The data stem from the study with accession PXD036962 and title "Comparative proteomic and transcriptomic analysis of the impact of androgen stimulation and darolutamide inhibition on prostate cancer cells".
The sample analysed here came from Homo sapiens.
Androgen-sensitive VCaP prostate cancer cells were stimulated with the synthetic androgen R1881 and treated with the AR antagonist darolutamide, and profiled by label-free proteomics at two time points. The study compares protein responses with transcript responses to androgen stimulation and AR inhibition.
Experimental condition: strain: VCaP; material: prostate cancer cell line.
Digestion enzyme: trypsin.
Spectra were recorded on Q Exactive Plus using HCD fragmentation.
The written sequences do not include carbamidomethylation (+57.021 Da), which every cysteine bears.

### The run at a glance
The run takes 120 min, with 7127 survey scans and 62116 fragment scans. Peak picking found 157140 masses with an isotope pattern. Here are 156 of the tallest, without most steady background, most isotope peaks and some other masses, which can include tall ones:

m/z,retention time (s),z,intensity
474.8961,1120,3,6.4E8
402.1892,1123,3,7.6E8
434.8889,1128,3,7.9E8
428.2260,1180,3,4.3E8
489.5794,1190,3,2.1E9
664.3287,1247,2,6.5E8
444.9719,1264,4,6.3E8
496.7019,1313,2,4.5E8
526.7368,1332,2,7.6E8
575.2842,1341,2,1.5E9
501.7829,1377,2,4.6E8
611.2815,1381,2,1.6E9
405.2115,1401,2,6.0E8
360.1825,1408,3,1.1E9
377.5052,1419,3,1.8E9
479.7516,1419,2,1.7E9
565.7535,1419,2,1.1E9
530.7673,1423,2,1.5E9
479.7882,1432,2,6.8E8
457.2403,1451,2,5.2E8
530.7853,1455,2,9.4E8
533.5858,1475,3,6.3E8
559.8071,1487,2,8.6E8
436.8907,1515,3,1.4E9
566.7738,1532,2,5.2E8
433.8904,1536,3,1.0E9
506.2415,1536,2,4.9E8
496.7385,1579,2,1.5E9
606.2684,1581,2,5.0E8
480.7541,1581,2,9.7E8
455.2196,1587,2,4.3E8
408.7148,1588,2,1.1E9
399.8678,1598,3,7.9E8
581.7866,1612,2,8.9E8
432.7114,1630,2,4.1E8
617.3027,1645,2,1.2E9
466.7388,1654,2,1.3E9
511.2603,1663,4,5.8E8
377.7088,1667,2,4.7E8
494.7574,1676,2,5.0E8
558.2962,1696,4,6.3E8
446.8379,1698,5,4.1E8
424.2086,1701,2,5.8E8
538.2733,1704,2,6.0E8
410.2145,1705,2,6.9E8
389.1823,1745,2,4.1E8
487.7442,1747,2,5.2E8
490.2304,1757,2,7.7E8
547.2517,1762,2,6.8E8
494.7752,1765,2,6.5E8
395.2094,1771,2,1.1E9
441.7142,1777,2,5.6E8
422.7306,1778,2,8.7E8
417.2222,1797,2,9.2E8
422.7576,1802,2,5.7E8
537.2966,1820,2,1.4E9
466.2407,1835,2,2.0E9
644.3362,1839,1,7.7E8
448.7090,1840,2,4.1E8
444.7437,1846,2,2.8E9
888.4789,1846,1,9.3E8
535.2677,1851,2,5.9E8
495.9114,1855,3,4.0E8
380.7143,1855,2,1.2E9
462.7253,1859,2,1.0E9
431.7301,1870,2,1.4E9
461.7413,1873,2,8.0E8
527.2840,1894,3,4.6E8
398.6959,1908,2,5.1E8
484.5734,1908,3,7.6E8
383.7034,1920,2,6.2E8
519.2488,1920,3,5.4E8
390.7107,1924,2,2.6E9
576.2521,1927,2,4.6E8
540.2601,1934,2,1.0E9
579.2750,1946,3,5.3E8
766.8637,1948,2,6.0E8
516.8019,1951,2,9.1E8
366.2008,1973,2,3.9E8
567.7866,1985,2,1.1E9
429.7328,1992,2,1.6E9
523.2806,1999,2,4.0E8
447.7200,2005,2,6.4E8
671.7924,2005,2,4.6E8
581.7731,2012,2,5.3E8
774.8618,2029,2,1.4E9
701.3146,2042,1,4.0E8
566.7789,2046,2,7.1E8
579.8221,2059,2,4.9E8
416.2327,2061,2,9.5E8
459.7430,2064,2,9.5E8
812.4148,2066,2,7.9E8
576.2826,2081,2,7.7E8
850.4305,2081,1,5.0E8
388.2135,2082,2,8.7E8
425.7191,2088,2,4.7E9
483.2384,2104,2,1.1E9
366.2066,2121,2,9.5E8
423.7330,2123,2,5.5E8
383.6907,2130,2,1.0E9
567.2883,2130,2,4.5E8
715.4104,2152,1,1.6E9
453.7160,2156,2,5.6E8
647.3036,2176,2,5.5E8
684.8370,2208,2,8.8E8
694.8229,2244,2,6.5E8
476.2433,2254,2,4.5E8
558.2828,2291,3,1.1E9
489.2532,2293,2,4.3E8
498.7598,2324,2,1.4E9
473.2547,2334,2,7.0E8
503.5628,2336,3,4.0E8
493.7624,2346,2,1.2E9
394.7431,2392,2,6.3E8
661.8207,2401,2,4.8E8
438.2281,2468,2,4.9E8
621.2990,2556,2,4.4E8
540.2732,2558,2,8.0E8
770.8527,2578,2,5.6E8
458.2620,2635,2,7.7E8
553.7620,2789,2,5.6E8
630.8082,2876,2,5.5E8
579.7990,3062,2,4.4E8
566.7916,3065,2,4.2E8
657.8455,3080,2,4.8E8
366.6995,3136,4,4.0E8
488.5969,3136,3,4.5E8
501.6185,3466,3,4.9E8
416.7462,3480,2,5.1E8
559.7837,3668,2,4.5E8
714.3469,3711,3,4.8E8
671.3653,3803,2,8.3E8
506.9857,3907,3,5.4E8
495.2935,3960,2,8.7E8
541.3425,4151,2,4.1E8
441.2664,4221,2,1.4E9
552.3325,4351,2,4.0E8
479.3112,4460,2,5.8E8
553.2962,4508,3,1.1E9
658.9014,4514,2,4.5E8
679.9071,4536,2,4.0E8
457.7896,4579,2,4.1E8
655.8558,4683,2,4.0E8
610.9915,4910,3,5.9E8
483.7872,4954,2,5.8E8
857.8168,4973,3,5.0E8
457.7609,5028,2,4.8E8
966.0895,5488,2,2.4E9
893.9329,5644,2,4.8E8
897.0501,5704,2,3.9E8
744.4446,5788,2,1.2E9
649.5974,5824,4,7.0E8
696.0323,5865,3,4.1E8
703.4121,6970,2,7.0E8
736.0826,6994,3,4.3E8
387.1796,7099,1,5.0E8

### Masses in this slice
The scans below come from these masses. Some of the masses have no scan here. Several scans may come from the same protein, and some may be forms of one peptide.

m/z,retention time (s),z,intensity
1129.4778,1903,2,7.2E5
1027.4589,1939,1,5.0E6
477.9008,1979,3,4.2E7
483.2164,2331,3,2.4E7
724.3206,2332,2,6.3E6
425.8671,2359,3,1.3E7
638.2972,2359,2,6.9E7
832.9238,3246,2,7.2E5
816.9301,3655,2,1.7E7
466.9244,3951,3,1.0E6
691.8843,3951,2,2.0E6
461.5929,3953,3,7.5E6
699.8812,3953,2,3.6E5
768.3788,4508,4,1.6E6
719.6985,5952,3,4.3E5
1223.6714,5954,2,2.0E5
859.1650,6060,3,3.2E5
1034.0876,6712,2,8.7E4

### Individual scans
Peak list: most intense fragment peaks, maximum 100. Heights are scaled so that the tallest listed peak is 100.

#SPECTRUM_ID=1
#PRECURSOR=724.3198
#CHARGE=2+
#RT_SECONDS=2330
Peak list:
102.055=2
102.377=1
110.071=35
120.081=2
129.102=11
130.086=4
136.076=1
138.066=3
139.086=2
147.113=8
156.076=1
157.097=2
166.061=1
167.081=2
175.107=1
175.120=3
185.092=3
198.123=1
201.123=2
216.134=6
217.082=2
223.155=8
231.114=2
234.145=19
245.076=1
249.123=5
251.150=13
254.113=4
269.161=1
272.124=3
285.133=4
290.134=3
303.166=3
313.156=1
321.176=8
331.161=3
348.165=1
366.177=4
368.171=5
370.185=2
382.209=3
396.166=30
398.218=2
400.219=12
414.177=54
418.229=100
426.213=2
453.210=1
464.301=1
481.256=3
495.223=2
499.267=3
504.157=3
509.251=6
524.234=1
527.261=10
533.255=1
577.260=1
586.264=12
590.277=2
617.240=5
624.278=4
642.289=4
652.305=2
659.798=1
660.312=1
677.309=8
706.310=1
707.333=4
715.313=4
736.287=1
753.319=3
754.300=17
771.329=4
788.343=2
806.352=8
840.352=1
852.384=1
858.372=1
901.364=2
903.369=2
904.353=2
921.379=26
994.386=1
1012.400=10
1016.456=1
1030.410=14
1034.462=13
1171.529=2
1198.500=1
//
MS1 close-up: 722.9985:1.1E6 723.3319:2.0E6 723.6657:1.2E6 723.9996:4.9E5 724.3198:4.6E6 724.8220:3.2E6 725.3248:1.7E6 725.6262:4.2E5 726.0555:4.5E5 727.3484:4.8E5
Likeliest peptide: EFHLN[Deamidated]ESGDPSSK
Reliability: very strong
From: Protein SET (SET, Q01105) (or a close relative)
Peak labels:
- a1, 102.055
- imm(H), 110.071
- imm(F), 120.081
- y1-H2O, 129.102
- y1-NH3, 130.086
- y1, 147.113
- int PS-CO, 157.097
- int PS-H2O, 167.081
- int PS, 185.092
- y2-H2O, 216.134
- int ES, 217.082
- int HL-CO, 223.155
- y2, 234.145
- int N[Deamidated]E, 245.076
- a2, 249.123
- int HL, 251.150
- int PSS-H2O, 254.113
- int PSS, 272.124
- int FH, 285.133
- y3-H2O, 303.166
- y3, 321.176
- int HLN[Deamidated], 366.177
- b3-H2O, 396.166
- int FHL, 398.218
- y4-H2O, 400.219
- b3, 414.177
- y4, 418.229
- a4, 499.267
- b4-H2O, 509.251
- b4, 527.261
- y5, 533.255
- y11-H2O 2+, 577.260
- y11 2+, 586.264
- y6, 590.277
- b5-H2O, 624.278
- b5, 642.289
- y12 2+, 659.798
- y7, 677.309
- precursor-H2O 2+, 715.313
- b6-H2O, 753.319
- b6-NH3, 754.300
- b6, 771.329
- y8-H2O, 788.343
- y8, 806.352
- b7-H2O, 840.352
- y9-H2O, 903.369
- y9-NH3, 904.353
- y9, 921.379
- b9-H2O, 1012.400
- y10-H2O, 1016.456
- b9, 1030.410
- y10, 1034.462
- y11, 1171.529

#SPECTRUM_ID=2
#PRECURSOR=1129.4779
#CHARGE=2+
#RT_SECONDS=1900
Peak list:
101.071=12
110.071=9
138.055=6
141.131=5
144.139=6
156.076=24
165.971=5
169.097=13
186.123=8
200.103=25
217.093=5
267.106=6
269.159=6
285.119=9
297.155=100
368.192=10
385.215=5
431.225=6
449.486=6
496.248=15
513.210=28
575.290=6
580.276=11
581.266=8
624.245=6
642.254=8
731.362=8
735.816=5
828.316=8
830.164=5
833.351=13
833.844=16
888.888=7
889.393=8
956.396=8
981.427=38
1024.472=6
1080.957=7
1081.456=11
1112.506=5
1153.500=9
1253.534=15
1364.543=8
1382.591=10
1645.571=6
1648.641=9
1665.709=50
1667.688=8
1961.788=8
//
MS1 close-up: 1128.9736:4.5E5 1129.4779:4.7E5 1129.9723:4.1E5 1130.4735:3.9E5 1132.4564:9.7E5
Likeliest peptide: ADSMEAKGVEEPGGDEYTDEK picked at isotope +1
Reliability: weak
From: Rho GTPase-activating protein 30 (ARHGAP30, Q7Z6I6), if the peptide is right
Peak labels:
- b9, 889.393
- y8, 956.396

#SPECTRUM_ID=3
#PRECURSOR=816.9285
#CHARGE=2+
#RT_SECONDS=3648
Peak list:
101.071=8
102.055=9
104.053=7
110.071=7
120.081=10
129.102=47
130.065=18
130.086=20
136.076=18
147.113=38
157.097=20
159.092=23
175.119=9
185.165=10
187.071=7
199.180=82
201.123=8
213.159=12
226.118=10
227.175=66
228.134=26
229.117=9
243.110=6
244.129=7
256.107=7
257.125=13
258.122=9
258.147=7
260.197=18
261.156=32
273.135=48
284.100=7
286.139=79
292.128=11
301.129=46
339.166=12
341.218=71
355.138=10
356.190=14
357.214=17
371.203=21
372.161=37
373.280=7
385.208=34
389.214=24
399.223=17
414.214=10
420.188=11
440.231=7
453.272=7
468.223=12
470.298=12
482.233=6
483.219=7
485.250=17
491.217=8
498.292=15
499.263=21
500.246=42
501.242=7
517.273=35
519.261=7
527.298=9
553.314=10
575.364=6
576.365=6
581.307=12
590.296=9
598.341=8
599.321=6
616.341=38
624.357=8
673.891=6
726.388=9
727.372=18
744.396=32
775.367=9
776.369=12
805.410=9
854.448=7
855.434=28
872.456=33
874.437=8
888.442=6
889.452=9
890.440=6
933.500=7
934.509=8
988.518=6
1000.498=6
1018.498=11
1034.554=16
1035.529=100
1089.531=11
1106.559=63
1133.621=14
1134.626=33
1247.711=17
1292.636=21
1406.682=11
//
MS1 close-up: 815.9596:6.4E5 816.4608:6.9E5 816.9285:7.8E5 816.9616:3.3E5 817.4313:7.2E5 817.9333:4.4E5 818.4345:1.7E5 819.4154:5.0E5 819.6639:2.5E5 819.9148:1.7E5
Likeliest peptide: LLNWAYQQVQQNK
Reliability: very strong
From: STEAP1 protein (STEAP1, Q9UHE8) (or a close relative)
Peak labels:
- imm(Q), 101.071
- y1-H2O, 129.102
- y1-NH3, 130.086
- imm(Y), 136.076
- y1, 147.113
- imm(W), 159.092
- a2, 199.180
- b2, 227.175
- int LN, 228.134
- int QN, 243.110
- y2-NH3, 244.129
- int QQ, 257.125
- int WA, 258.122
- y2, 261.156
- int NW-CO, 273.135
- int YQ, 292.128
- int NW, 301.129
- b3, 341.218
- int QQV, 356.190
- y3-H2O, 371.203
- y3, 389.214
- int LNW, 414.214
- int YQQ, 420.188
- int LNWA, 485.250
- y4-H2O, 499.263
- y4-NH3, 500.246
- y4, 517.273
- b4, 527.298
- b5-NH3, 581.307
- b5, 598.341
- y5-NH3, 599.321
- y5, 616.341
- y6-NH3, 727.372
- y6, 744.396
- y7-NH3, 855.434
- y7, 872.456
- b7, 889.452
- b8-NH3, 1000.498
- y8-NH3, 1018.498
- y8, 1035.529
- y9-NH3, 1089.531
- y9, 1106.559
- y10, 1292.636
- y11, 1406.682

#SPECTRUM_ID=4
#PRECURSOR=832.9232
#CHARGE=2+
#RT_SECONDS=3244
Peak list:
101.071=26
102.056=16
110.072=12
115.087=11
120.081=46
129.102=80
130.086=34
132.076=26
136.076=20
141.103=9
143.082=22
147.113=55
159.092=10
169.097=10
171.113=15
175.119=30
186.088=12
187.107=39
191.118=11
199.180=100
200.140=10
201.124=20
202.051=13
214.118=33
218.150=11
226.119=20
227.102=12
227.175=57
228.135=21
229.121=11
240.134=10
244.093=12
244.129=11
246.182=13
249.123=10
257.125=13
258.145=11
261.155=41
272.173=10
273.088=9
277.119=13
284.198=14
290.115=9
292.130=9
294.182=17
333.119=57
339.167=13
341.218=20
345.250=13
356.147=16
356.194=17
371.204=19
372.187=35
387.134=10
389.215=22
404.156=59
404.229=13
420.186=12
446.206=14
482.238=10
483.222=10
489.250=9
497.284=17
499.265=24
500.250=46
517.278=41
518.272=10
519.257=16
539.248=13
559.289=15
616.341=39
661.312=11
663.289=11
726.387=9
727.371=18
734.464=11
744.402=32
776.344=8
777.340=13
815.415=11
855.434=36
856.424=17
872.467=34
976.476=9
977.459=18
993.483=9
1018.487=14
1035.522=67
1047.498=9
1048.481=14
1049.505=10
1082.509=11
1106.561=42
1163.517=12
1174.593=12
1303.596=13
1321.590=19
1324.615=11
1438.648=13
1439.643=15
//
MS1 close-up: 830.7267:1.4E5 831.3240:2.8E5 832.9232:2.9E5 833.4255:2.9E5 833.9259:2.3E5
Against scan 3, this peptide measures about 31.99 Da heavier. Shared peaks include that scan's y2, y3, y4, y5, y6, y7, y8 and y9. Moved by the same mass: scan 3's b4 to 559.289, y10 to 1324.615.
Likeliest peptide: LLNW[Dioxidation]AYQQVQQNK
Reliability: strong
From: STEAP1 protein (STEAP1, Q9UHE8) (or a close relative)
Peak labels:
- imm(Q), 101.071
- y1-H2O, 129.102
- y1-NH3, 130.086
- imm(Y), 136.076
- y1, 147.113
- imm(W), 159.092
- a2, 199.180
- int LN-CO, 200.140
- b2, 227.175
- int LN, 228.135
- y2-NH3, 244.129
- int QQ, 257.125
- y2, 261.155
- int W[Dioxidation]A, 290.115
- int YQ, 292.130
- int NW[Dioxidation], 333.119
- b3, 341.218
- int QQV, 356.194
- y3-H2O, 371.204
- y3-NH3, 372.187
- y3, 389.215
- int NW[Dioxidation]A, 404.156
- int YQQ, 420.186
- int LNW[Dioxidation], 446.206
- y4-H2O, 499.265
- y4-NH3, 500.250
- y4, 517.278
- y8 2+, 518.272
- int YQQV, 519.257
- b4, 559.289
- y5, 616.341
- y6-NH3, 727.371
- y6, 744.402
- y7-NH3, 855.434
- y7, 872.467
- y8-NH3, 1018.487
- y8, 1035.522
- b8, 1049.505
- y9, 1106.561
- y10, 1324.615

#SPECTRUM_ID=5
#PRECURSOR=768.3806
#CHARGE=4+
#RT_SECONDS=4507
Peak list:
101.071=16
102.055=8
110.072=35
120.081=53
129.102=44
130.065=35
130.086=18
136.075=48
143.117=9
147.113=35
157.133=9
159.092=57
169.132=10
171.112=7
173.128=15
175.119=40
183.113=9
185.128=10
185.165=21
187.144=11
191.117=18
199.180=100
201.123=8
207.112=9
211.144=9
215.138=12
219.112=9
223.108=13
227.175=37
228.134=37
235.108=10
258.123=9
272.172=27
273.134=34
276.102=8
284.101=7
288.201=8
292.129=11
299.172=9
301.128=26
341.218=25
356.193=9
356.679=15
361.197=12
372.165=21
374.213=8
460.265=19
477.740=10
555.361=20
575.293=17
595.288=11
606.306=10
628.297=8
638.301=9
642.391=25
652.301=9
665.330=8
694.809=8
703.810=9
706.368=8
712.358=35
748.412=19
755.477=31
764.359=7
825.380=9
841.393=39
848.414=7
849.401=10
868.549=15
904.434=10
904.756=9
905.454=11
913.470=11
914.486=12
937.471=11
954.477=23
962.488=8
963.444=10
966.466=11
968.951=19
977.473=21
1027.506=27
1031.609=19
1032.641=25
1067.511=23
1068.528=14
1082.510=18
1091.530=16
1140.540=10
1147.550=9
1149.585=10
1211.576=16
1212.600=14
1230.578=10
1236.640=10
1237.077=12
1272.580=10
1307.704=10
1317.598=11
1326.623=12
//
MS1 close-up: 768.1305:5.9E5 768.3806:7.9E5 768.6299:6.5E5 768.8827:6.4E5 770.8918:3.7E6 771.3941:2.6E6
Likeliest peptide: LLNWAYQQVQQNKEDAWIEHDVWR picked at isotope +1
Reliability: weak
Other contenders: LLNWAYQQ[Deamidated]VQQNKEDAWIEHDVWR - very weak; LLNWAYQ[Deamidated]QVQQNKEDAWIEHDVWR - very weak
From: STEAP1 protein (STEAP1, Q9UHE8) (or a close relative), if the peptide is right
Peak labels (first sequence):
- imm(Q), 101.071
- imm(E), 102.055
- imm(H), 110.072
- imm(Y), 136.075
- imm(W), 159.092
- y1, 175.119
- a2, 199.180
- b2, 227.175
- b3, 341.218
- int QQV, 356.193
- y5 2+, 356.679
- y2, 361.197
- int NWA, 372.165
- y3, 460.265
- y7 2+, 477.740
- y4, 575.293
- y9 2+, 606.306
- y5, 712.358
- y6, 841.393
- y20 3+, 848.414
- y13 2+, 849.401
- y14-H2O 2+, 904.434
- y7, 954.477
- y15-NH3 2+, 968.951
- y15 2+, 977.473
- y17-NH3 2+, 1082.510
- y10, 1326.623

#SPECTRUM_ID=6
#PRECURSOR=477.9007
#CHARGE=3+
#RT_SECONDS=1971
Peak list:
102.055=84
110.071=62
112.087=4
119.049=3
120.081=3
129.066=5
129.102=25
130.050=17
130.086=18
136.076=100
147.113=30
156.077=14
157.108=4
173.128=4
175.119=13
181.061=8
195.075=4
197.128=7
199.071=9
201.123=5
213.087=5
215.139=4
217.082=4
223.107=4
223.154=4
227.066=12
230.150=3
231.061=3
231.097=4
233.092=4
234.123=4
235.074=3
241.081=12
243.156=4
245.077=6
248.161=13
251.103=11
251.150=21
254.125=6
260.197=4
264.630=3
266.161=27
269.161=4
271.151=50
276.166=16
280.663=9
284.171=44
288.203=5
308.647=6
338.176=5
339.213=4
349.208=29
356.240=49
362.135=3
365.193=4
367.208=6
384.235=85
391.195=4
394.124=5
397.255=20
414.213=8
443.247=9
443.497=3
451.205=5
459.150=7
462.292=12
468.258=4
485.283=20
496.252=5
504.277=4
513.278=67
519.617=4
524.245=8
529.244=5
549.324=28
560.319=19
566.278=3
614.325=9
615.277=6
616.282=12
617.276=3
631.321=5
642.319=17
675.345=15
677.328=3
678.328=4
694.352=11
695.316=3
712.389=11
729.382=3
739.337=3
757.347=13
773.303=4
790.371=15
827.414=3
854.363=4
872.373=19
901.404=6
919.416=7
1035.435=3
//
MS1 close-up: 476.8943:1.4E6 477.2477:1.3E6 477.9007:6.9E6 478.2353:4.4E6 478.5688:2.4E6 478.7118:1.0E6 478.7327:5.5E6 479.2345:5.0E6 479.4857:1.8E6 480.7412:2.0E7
Likeliest peptide: RNLEEDDYLHK
Reliability: very strong
From: STEAP1 protein (STEAP1, Q9UHE8)
Peak labels:
- imm(E), 102.055
- imm(H), 110.071
- imm(R-NH3), 112.087
- y1-H2O, 129.102
- y1-NH3, 130.086
- imm(Y), 136.076
- y1, 147.113
- int LH-CO, 223.154
- int DD, 231.061
- a2, 243.156
- int LH, 251.150
- b2-NH3, 254.125
- y2-H2O, 266.161
- b2, 271.151
- y4 2+, 280.663
- y2, 284.171
- y5 2+, 338.176
- a3, 356.240
- b3-NH3, 367.208
- b3, 384.235
- int DDY, 394.124
- y3, 397.255
- int YLH, 414.213
- y7-H2O 2+, 451.205
- a4, 485.283
- b4-NH3, 496.252
- b4, 513.278
- y4, 560.319
- a5, 614.325
- b5, 642.319
- y5, 675.345
- b6-H2O, 739.337
- b6, 757.347
- y6, 790.371
- b7-H2O, 854.363
- b7, 872.373
- y7-H2O, 901.404
- y7, 919.416
- b8, 1035.435
Apparently also in the isolation window: EDYSITTK/2 at m/z 478.73, with b2 245.077, y2 248.161, y3 349.208, y4 462.292, y5 549.324, y6 712.389, y7 827.414

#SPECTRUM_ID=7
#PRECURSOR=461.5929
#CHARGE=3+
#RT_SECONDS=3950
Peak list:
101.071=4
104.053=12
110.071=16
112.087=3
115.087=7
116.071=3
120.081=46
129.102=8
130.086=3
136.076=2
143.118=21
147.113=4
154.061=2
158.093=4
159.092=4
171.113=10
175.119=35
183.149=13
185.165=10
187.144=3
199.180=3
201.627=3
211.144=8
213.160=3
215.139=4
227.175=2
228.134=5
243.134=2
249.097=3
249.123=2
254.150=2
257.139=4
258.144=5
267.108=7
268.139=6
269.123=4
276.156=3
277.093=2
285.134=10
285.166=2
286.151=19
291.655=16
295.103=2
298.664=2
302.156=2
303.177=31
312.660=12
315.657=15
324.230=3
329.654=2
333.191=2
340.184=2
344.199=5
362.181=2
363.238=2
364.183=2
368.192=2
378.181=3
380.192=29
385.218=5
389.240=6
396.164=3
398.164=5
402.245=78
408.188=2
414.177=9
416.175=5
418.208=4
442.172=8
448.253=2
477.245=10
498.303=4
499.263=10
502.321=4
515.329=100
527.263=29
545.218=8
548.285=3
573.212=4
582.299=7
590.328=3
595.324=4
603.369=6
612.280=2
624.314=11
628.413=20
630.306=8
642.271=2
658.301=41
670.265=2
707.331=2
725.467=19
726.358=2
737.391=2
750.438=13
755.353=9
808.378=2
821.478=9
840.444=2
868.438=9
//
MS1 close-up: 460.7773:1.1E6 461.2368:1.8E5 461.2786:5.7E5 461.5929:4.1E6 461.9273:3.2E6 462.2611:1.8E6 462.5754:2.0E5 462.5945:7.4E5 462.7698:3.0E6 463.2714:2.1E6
Likeliest peptide: IEHFMPLLVQR
Reliability: very strong
From: AP-1 complex subunit mu-2 (AP1M2, Q9Y6Q5)
Peak labels:
- imm(Q), 101.071
- imm(M), 104.053
- imm(H), 110.071
- imm(R-NH3), 112.087
- imm(F), 120.081
- y1-NH3, 158.093
- y1, 175.119
- int PL-CO, 183.149
- int LV-CO, 185.165
- int LL-CO, 199.180
- y3 2+, 201.627
- int PL, 211.144
- int LV, 213.160
- a2, 215.139
- int LL, 227.175
- int VQ, 228.134
- b2, 243.134
- int EH-H2O, 249.097
- int HF-CO, 257.139
- int EH, 267.108
- int HF, 285.134
- y2-H2O, 285.166
- y2-NH3, 286.151
- y2, 303.177
- int PLL, 324.230
- b5 2+, 329.654
- b3-H2O, 362.181
- y6 2+, 363.238
- b6 2+, 378.181
- b3, 380.192
- y3-NH3, 385.218
- int EHF-H2O, 396.164
- y3, 402.245
- int EHF, 414.177
- int HFM, 416.175
- y4-NH3, 498.303
- a4, 499.263
- y4, 515.329
- b4, 527.263
- int EHFM, 545.218
- y5, 628.413
- a5, 630.306
- b5, 658.301
- y6, 725.467
- b6, 755.353
- a7, 840.444
- b7, 868.438

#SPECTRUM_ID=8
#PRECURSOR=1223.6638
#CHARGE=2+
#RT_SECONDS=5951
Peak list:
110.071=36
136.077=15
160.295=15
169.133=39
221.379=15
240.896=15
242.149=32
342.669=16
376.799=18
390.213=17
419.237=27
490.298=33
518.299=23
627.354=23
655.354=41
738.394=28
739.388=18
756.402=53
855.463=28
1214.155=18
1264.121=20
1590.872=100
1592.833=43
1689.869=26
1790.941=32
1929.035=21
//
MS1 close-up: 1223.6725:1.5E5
Likeliest peptide: none found

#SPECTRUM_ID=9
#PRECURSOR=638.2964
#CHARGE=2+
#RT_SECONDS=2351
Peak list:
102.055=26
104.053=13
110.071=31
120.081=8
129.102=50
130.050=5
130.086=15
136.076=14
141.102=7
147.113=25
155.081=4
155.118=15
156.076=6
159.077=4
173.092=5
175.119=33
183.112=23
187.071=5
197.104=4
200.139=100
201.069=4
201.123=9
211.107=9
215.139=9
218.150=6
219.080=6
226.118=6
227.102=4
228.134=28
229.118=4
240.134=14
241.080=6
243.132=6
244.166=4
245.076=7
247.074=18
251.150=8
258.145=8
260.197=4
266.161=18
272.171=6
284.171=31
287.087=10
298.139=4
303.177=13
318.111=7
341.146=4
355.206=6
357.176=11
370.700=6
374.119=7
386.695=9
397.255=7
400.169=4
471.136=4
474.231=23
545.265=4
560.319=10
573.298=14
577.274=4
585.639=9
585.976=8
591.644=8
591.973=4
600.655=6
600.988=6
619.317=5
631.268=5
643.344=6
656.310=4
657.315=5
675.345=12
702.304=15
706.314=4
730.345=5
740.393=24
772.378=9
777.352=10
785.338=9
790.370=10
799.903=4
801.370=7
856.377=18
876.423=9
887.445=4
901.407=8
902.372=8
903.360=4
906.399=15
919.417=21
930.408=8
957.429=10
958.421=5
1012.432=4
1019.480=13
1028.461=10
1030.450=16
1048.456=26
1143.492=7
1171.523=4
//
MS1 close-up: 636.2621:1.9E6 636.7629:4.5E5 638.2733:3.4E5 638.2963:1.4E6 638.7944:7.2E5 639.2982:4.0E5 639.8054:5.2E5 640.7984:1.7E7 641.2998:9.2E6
Compared with scan 6, this peptide measures about 156.10 Da lighter. The peaks in common include scan 6's y1, y2, y3, y4, y5, y6 and y7. Shifted by that mass: that scan's b3 to 228.134 (b2 here), b4 to 357.176 (b3 here).
Likeliest peptide: NLEEDDYLHK
Reliability: very strong
From: STEAP1 protein (STEAP1, Q9UHE8)
Peak labels:
- imm(E), 102.055
- imm(H), 110.071
- y1-H2O, 129.102
- y1-NH3, 130.086
- imm(Y), 136.076
- y1, 147.113
- a2, 200.139
- b2-NH3, 211.107
- b2, 228.134
- y2-H2O, 266.161
- y2, 284.171
- b3, 357.176
- int EED, 374.119
- y3, 397.255
- y4, 560.319
- y5, 675.345
- y6, 790.370
- y7-H2O, 901.407
- y7, 919.417
- y8-H2O, 1030.450
- y8, 1048.456

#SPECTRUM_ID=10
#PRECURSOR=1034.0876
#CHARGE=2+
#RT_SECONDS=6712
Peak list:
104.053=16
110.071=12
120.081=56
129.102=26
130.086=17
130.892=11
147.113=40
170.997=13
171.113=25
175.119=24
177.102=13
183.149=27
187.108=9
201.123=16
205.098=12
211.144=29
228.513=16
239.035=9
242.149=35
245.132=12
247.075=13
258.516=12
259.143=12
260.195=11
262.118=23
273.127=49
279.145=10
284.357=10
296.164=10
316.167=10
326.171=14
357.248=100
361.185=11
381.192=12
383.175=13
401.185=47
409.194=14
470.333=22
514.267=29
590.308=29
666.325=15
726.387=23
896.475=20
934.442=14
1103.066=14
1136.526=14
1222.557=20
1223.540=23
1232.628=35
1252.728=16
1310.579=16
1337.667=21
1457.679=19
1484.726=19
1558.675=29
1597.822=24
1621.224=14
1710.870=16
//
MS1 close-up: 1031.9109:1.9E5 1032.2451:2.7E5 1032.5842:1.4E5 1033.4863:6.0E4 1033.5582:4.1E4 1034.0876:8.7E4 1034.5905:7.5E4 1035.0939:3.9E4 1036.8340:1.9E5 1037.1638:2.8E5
Likeliest peptide: [Formyl]-LMQITSLHSLNAFLLPIK
Reliability: strong
From: GMP synthase [glutamine-hydrolyzing] (GMPS, P49915)
Peak labels:
- imm(M), 104.053
- imm(H), 110.071
- imm(F), 120.081
- y1-H2O, 129.102
- y1-NH3, 130.086
- y1, 147.113
- a2, 245.132
- y2, 260.195
- b2, 273.127
- y3, 357.248
- b3-H2O, 383.175
- b3, 401.185
- y4, 470.333
- b4, 514.267
- y11, 1252.728
- b12, 1337.667
- b14, 1597.822

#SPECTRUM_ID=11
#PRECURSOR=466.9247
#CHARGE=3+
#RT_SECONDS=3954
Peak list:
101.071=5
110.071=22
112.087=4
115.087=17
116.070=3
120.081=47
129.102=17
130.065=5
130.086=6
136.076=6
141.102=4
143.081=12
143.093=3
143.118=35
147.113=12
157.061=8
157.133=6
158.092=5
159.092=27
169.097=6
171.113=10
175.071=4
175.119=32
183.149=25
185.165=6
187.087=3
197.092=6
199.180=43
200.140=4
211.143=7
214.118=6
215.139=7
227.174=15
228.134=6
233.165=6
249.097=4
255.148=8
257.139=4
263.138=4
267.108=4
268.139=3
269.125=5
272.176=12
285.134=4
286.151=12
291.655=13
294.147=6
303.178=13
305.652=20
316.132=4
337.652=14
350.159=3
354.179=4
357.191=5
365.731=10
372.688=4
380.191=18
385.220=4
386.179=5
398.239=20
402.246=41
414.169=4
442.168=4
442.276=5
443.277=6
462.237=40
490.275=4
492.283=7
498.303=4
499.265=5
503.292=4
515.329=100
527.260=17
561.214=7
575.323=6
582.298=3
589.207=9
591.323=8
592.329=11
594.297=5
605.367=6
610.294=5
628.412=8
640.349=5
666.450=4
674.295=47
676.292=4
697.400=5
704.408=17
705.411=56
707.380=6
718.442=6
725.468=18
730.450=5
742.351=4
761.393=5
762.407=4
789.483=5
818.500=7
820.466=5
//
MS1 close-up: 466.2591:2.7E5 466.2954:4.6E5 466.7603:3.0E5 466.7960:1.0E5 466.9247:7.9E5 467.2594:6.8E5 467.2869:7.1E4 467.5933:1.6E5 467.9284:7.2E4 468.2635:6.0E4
Compared with scan 7, the neutral mass is about 16.00 Da heavier. Shared peaks include scan 7's b3, b4, y1, y2, y3, y4, y5 and y6. Shifted by that mass, divided by the ion's charge: scan 7's b5 to 674.295, b5 2+ to 337.652, b6 2+ to 386.179.
Likeliest peptide: IEHFM[Oxidation]PLLVQR
Reliability: very strong
From: AP-1 complex subunit mu-2 (AP1M2, Q9Y6Q5)
Peak labels:
- imm(Q), 101.071
- imm(H), 110.071
- imm(R-NH3), 112.087
- imm(F), 120.081
- y1-NH3, 158.092
- y1, 175.119
- a2, 215.139
- y2-NH3, 286.151
- y2, 303.178
- b5 2+, 337.652
- b3, 380.191
- y3-NH3, 385.220
- b6 2+, 386.179
- y3, 402.246
- y4-NH3, 498.303
- b8 2+, 499.265
- y4, 515.329
- b4, 527.260
- int EHFM[Oxidation], 561.214
- b5-CH4SO, 610.294
- y5, 628.412
- b5, 674.295
- y6, 725.468

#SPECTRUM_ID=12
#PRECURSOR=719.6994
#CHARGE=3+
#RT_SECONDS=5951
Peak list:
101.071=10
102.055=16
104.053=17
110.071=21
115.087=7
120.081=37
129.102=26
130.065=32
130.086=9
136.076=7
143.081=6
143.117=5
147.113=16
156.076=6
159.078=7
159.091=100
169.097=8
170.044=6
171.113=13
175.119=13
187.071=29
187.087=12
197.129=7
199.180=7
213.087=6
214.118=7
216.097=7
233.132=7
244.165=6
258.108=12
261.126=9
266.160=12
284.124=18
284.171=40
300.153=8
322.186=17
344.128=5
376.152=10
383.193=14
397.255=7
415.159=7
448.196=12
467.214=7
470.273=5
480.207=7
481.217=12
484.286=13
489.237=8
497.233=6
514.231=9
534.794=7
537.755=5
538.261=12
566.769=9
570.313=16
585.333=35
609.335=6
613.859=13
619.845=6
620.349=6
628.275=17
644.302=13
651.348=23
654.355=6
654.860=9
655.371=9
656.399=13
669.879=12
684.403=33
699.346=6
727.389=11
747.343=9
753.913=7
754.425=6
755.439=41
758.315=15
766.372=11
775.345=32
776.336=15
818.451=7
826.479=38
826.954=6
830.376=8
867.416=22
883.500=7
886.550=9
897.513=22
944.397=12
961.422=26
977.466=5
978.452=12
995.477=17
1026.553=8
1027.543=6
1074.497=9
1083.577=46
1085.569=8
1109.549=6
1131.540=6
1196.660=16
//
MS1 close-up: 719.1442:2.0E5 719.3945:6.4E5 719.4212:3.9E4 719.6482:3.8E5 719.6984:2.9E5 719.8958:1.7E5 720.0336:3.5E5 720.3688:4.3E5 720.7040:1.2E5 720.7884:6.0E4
Likeliest peptide: MPDAVNFWLGEAAAVTSLHK
Reliability: very strong
From: Bifunctional peptidase and (3S)-lysyl hydroxylase JMJD7 (JMJD7, P0C870) (or a close relative)
Peak labels:
- imm(E), 102.055
- imm(M), 104.053
- imm(H), 110.071
- int AA-CO, 115.087
- imm(F), 120.081
- y1-H2O, 129.102
- y1-NH3, 130.086
- int AA, 143.081
- int AV-CO, 143.117
- y1, 147.113
- imm(W), 159.091
- int AV, 171.113
- int DA, 187.071
- int PD, 213.087
- int VN, 214.118
- int GEA, 258.108
- y2-H2O, 266.160
- int PDA, 284.124
- y2, 284.171
- int LGE, 300.153
- b3, 344.128
- int PDAV, 383.193
- y3, 397.255
- b4, 415.159
- int NFW, 448.196
- y4, 484.286
- int PDAVN, 497.233
- b5, 514.231
- y5, 585.333
- b6, 628.275
- int PDAVNF, 644.302
- y6, 684.403
- a7, 747.343
- y7, 755.439
- b7-NH3, 758.315
- b7, 775.345
- y8, 826.479
- y9, 897.513
- b8-NH3, 944.397
- b8, 961.422
- y10, 1026.553
- b9, 1074.497
- y11, 1083.577
- y12, 1196.660

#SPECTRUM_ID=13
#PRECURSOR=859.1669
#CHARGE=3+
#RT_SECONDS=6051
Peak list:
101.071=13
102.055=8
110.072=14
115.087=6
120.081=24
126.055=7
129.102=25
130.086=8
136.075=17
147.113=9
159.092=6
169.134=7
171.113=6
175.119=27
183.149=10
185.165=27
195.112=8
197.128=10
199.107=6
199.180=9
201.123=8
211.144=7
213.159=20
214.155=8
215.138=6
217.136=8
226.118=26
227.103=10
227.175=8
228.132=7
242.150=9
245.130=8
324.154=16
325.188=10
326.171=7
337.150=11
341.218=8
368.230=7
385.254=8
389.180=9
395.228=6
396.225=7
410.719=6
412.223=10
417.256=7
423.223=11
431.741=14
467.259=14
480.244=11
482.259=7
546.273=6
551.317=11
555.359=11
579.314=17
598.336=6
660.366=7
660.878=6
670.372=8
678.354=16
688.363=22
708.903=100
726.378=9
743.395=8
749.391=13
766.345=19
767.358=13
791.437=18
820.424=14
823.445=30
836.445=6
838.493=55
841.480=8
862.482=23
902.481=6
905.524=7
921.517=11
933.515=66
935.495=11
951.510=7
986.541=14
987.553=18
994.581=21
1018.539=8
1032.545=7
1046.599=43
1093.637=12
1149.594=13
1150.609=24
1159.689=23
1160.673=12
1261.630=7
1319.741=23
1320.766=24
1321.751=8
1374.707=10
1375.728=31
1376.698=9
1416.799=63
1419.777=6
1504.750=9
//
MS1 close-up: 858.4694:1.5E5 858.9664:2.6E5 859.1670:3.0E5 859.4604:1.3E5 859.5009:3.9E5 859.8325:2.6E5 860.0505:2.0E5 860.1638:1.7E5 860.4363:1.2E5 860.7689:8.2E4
Likeliest peptide: LPHSTAALAALLPPEVGVPWGLPLR
Reliability: very strong
From: Peroxisomal leader peptide-processing protease (TYSND1, Q2T9J0)
Peak labels:
- imm(E), 102.055
- imm(H), 110.072
- imm(W), 159.092
- int VP-CO, 169.134
- int GL, 171.113
- y1, 175.119
- a2, 183.149
- int PP, 195.112
- int VP, 197.128
- int PE-CO, 199.107
- int LL-CO, 199.180
- b2, 211.144
- int PE, 227.103
- int LL, 227.175
- int PPE, 324.154
- int PEV, 326.171
- y3-NH3, 368.230
- y3, 385.254
- b8 2+, 396.225
- int PPEV, 423.223
- b9 2+, 431.741
- b10 2+, 467.259
- int PPEVG, 480.244
- int PEVGV, 482.259
- y5, 555.359
- int PPEVGV, 579.314
- b7, 678.354
- y13 2+, 708.903
- b8, 791.437
- y7, 838.493
- b9, 862.482
- a10, 905.524
- b10, 933.515
- y9, 994.581
- b11, 1046.599
- y10, 1093.637
- b12, 1159.689
- y12, 1319.741
- y13, 1416.799

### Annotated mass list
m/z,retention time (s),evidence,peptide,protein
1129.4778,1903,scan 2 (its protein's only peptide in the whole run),ADSMEAKGVEEPGGDEYTDEK picked at isotope +1 (uncertain),"ARHGAP30, if the peptide is right (rests on one peptide)"
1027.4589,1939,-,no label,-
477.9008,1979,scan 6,RNLEEDDYLHK,STEAP1
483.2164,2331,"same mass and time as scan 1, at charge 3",EFHLN[Deamidated]ESGDPSSK,SET (or a close relative)
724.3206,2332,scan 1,EFHLN[Deamidated]ESGDPSSK,SET (or a close relative)
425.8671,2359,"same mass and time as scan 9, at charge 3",NLEEDDYLHK,STEAP1
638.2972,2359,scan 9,NLEEDDYLHK,STEAP1
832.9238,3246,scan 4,LLNW[Dioxidation]AYQQVQQNK,STEAP1 (or a close relative)
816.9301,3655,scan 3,LLNWAYQQVQQNK,STEAP1 (or a close relative)
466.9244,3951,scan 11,IEHFM[Oxidation]PLLVQR,AP1M2
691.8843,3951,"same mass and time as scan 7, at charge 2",IEHFMPLLVQR,AP1M2
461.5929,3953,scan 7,IEHFMPLLVQR,AP1M2
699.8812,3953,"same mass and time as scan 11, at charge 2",IEHFM[Oxidation]PLLVQR,AP1M2
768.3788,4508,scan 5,LLNWAYQQVQQNKEDAWIEHDVWR picked at isotope +1 (only a guess),"STEAP1 (or a close relative), if the peptide is right"
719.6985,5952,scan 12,MPDAVNFWLGEAAAVTSLHK,JMJD7 (or a close relative)
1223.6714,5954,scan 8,no label,-
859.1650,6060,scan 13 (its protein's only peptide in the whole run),LPHSTAALAALLPPEVGVPWGLPLR,TYSND1 (rests on one peptide)
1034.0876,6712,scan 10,[Formyl]-LMQITSLHSLNAFLLPIK,GMPS

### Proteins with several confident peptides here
- Scans 3, 4, 6 and 9: 3 peptides of STEAP1 protein (STEAP1, Q9UHE8). These scans cover residues 20-30 and 192-204 of its 339 residues. 1 of the peptides could also come from a close relative. Scan 5 may belong here too.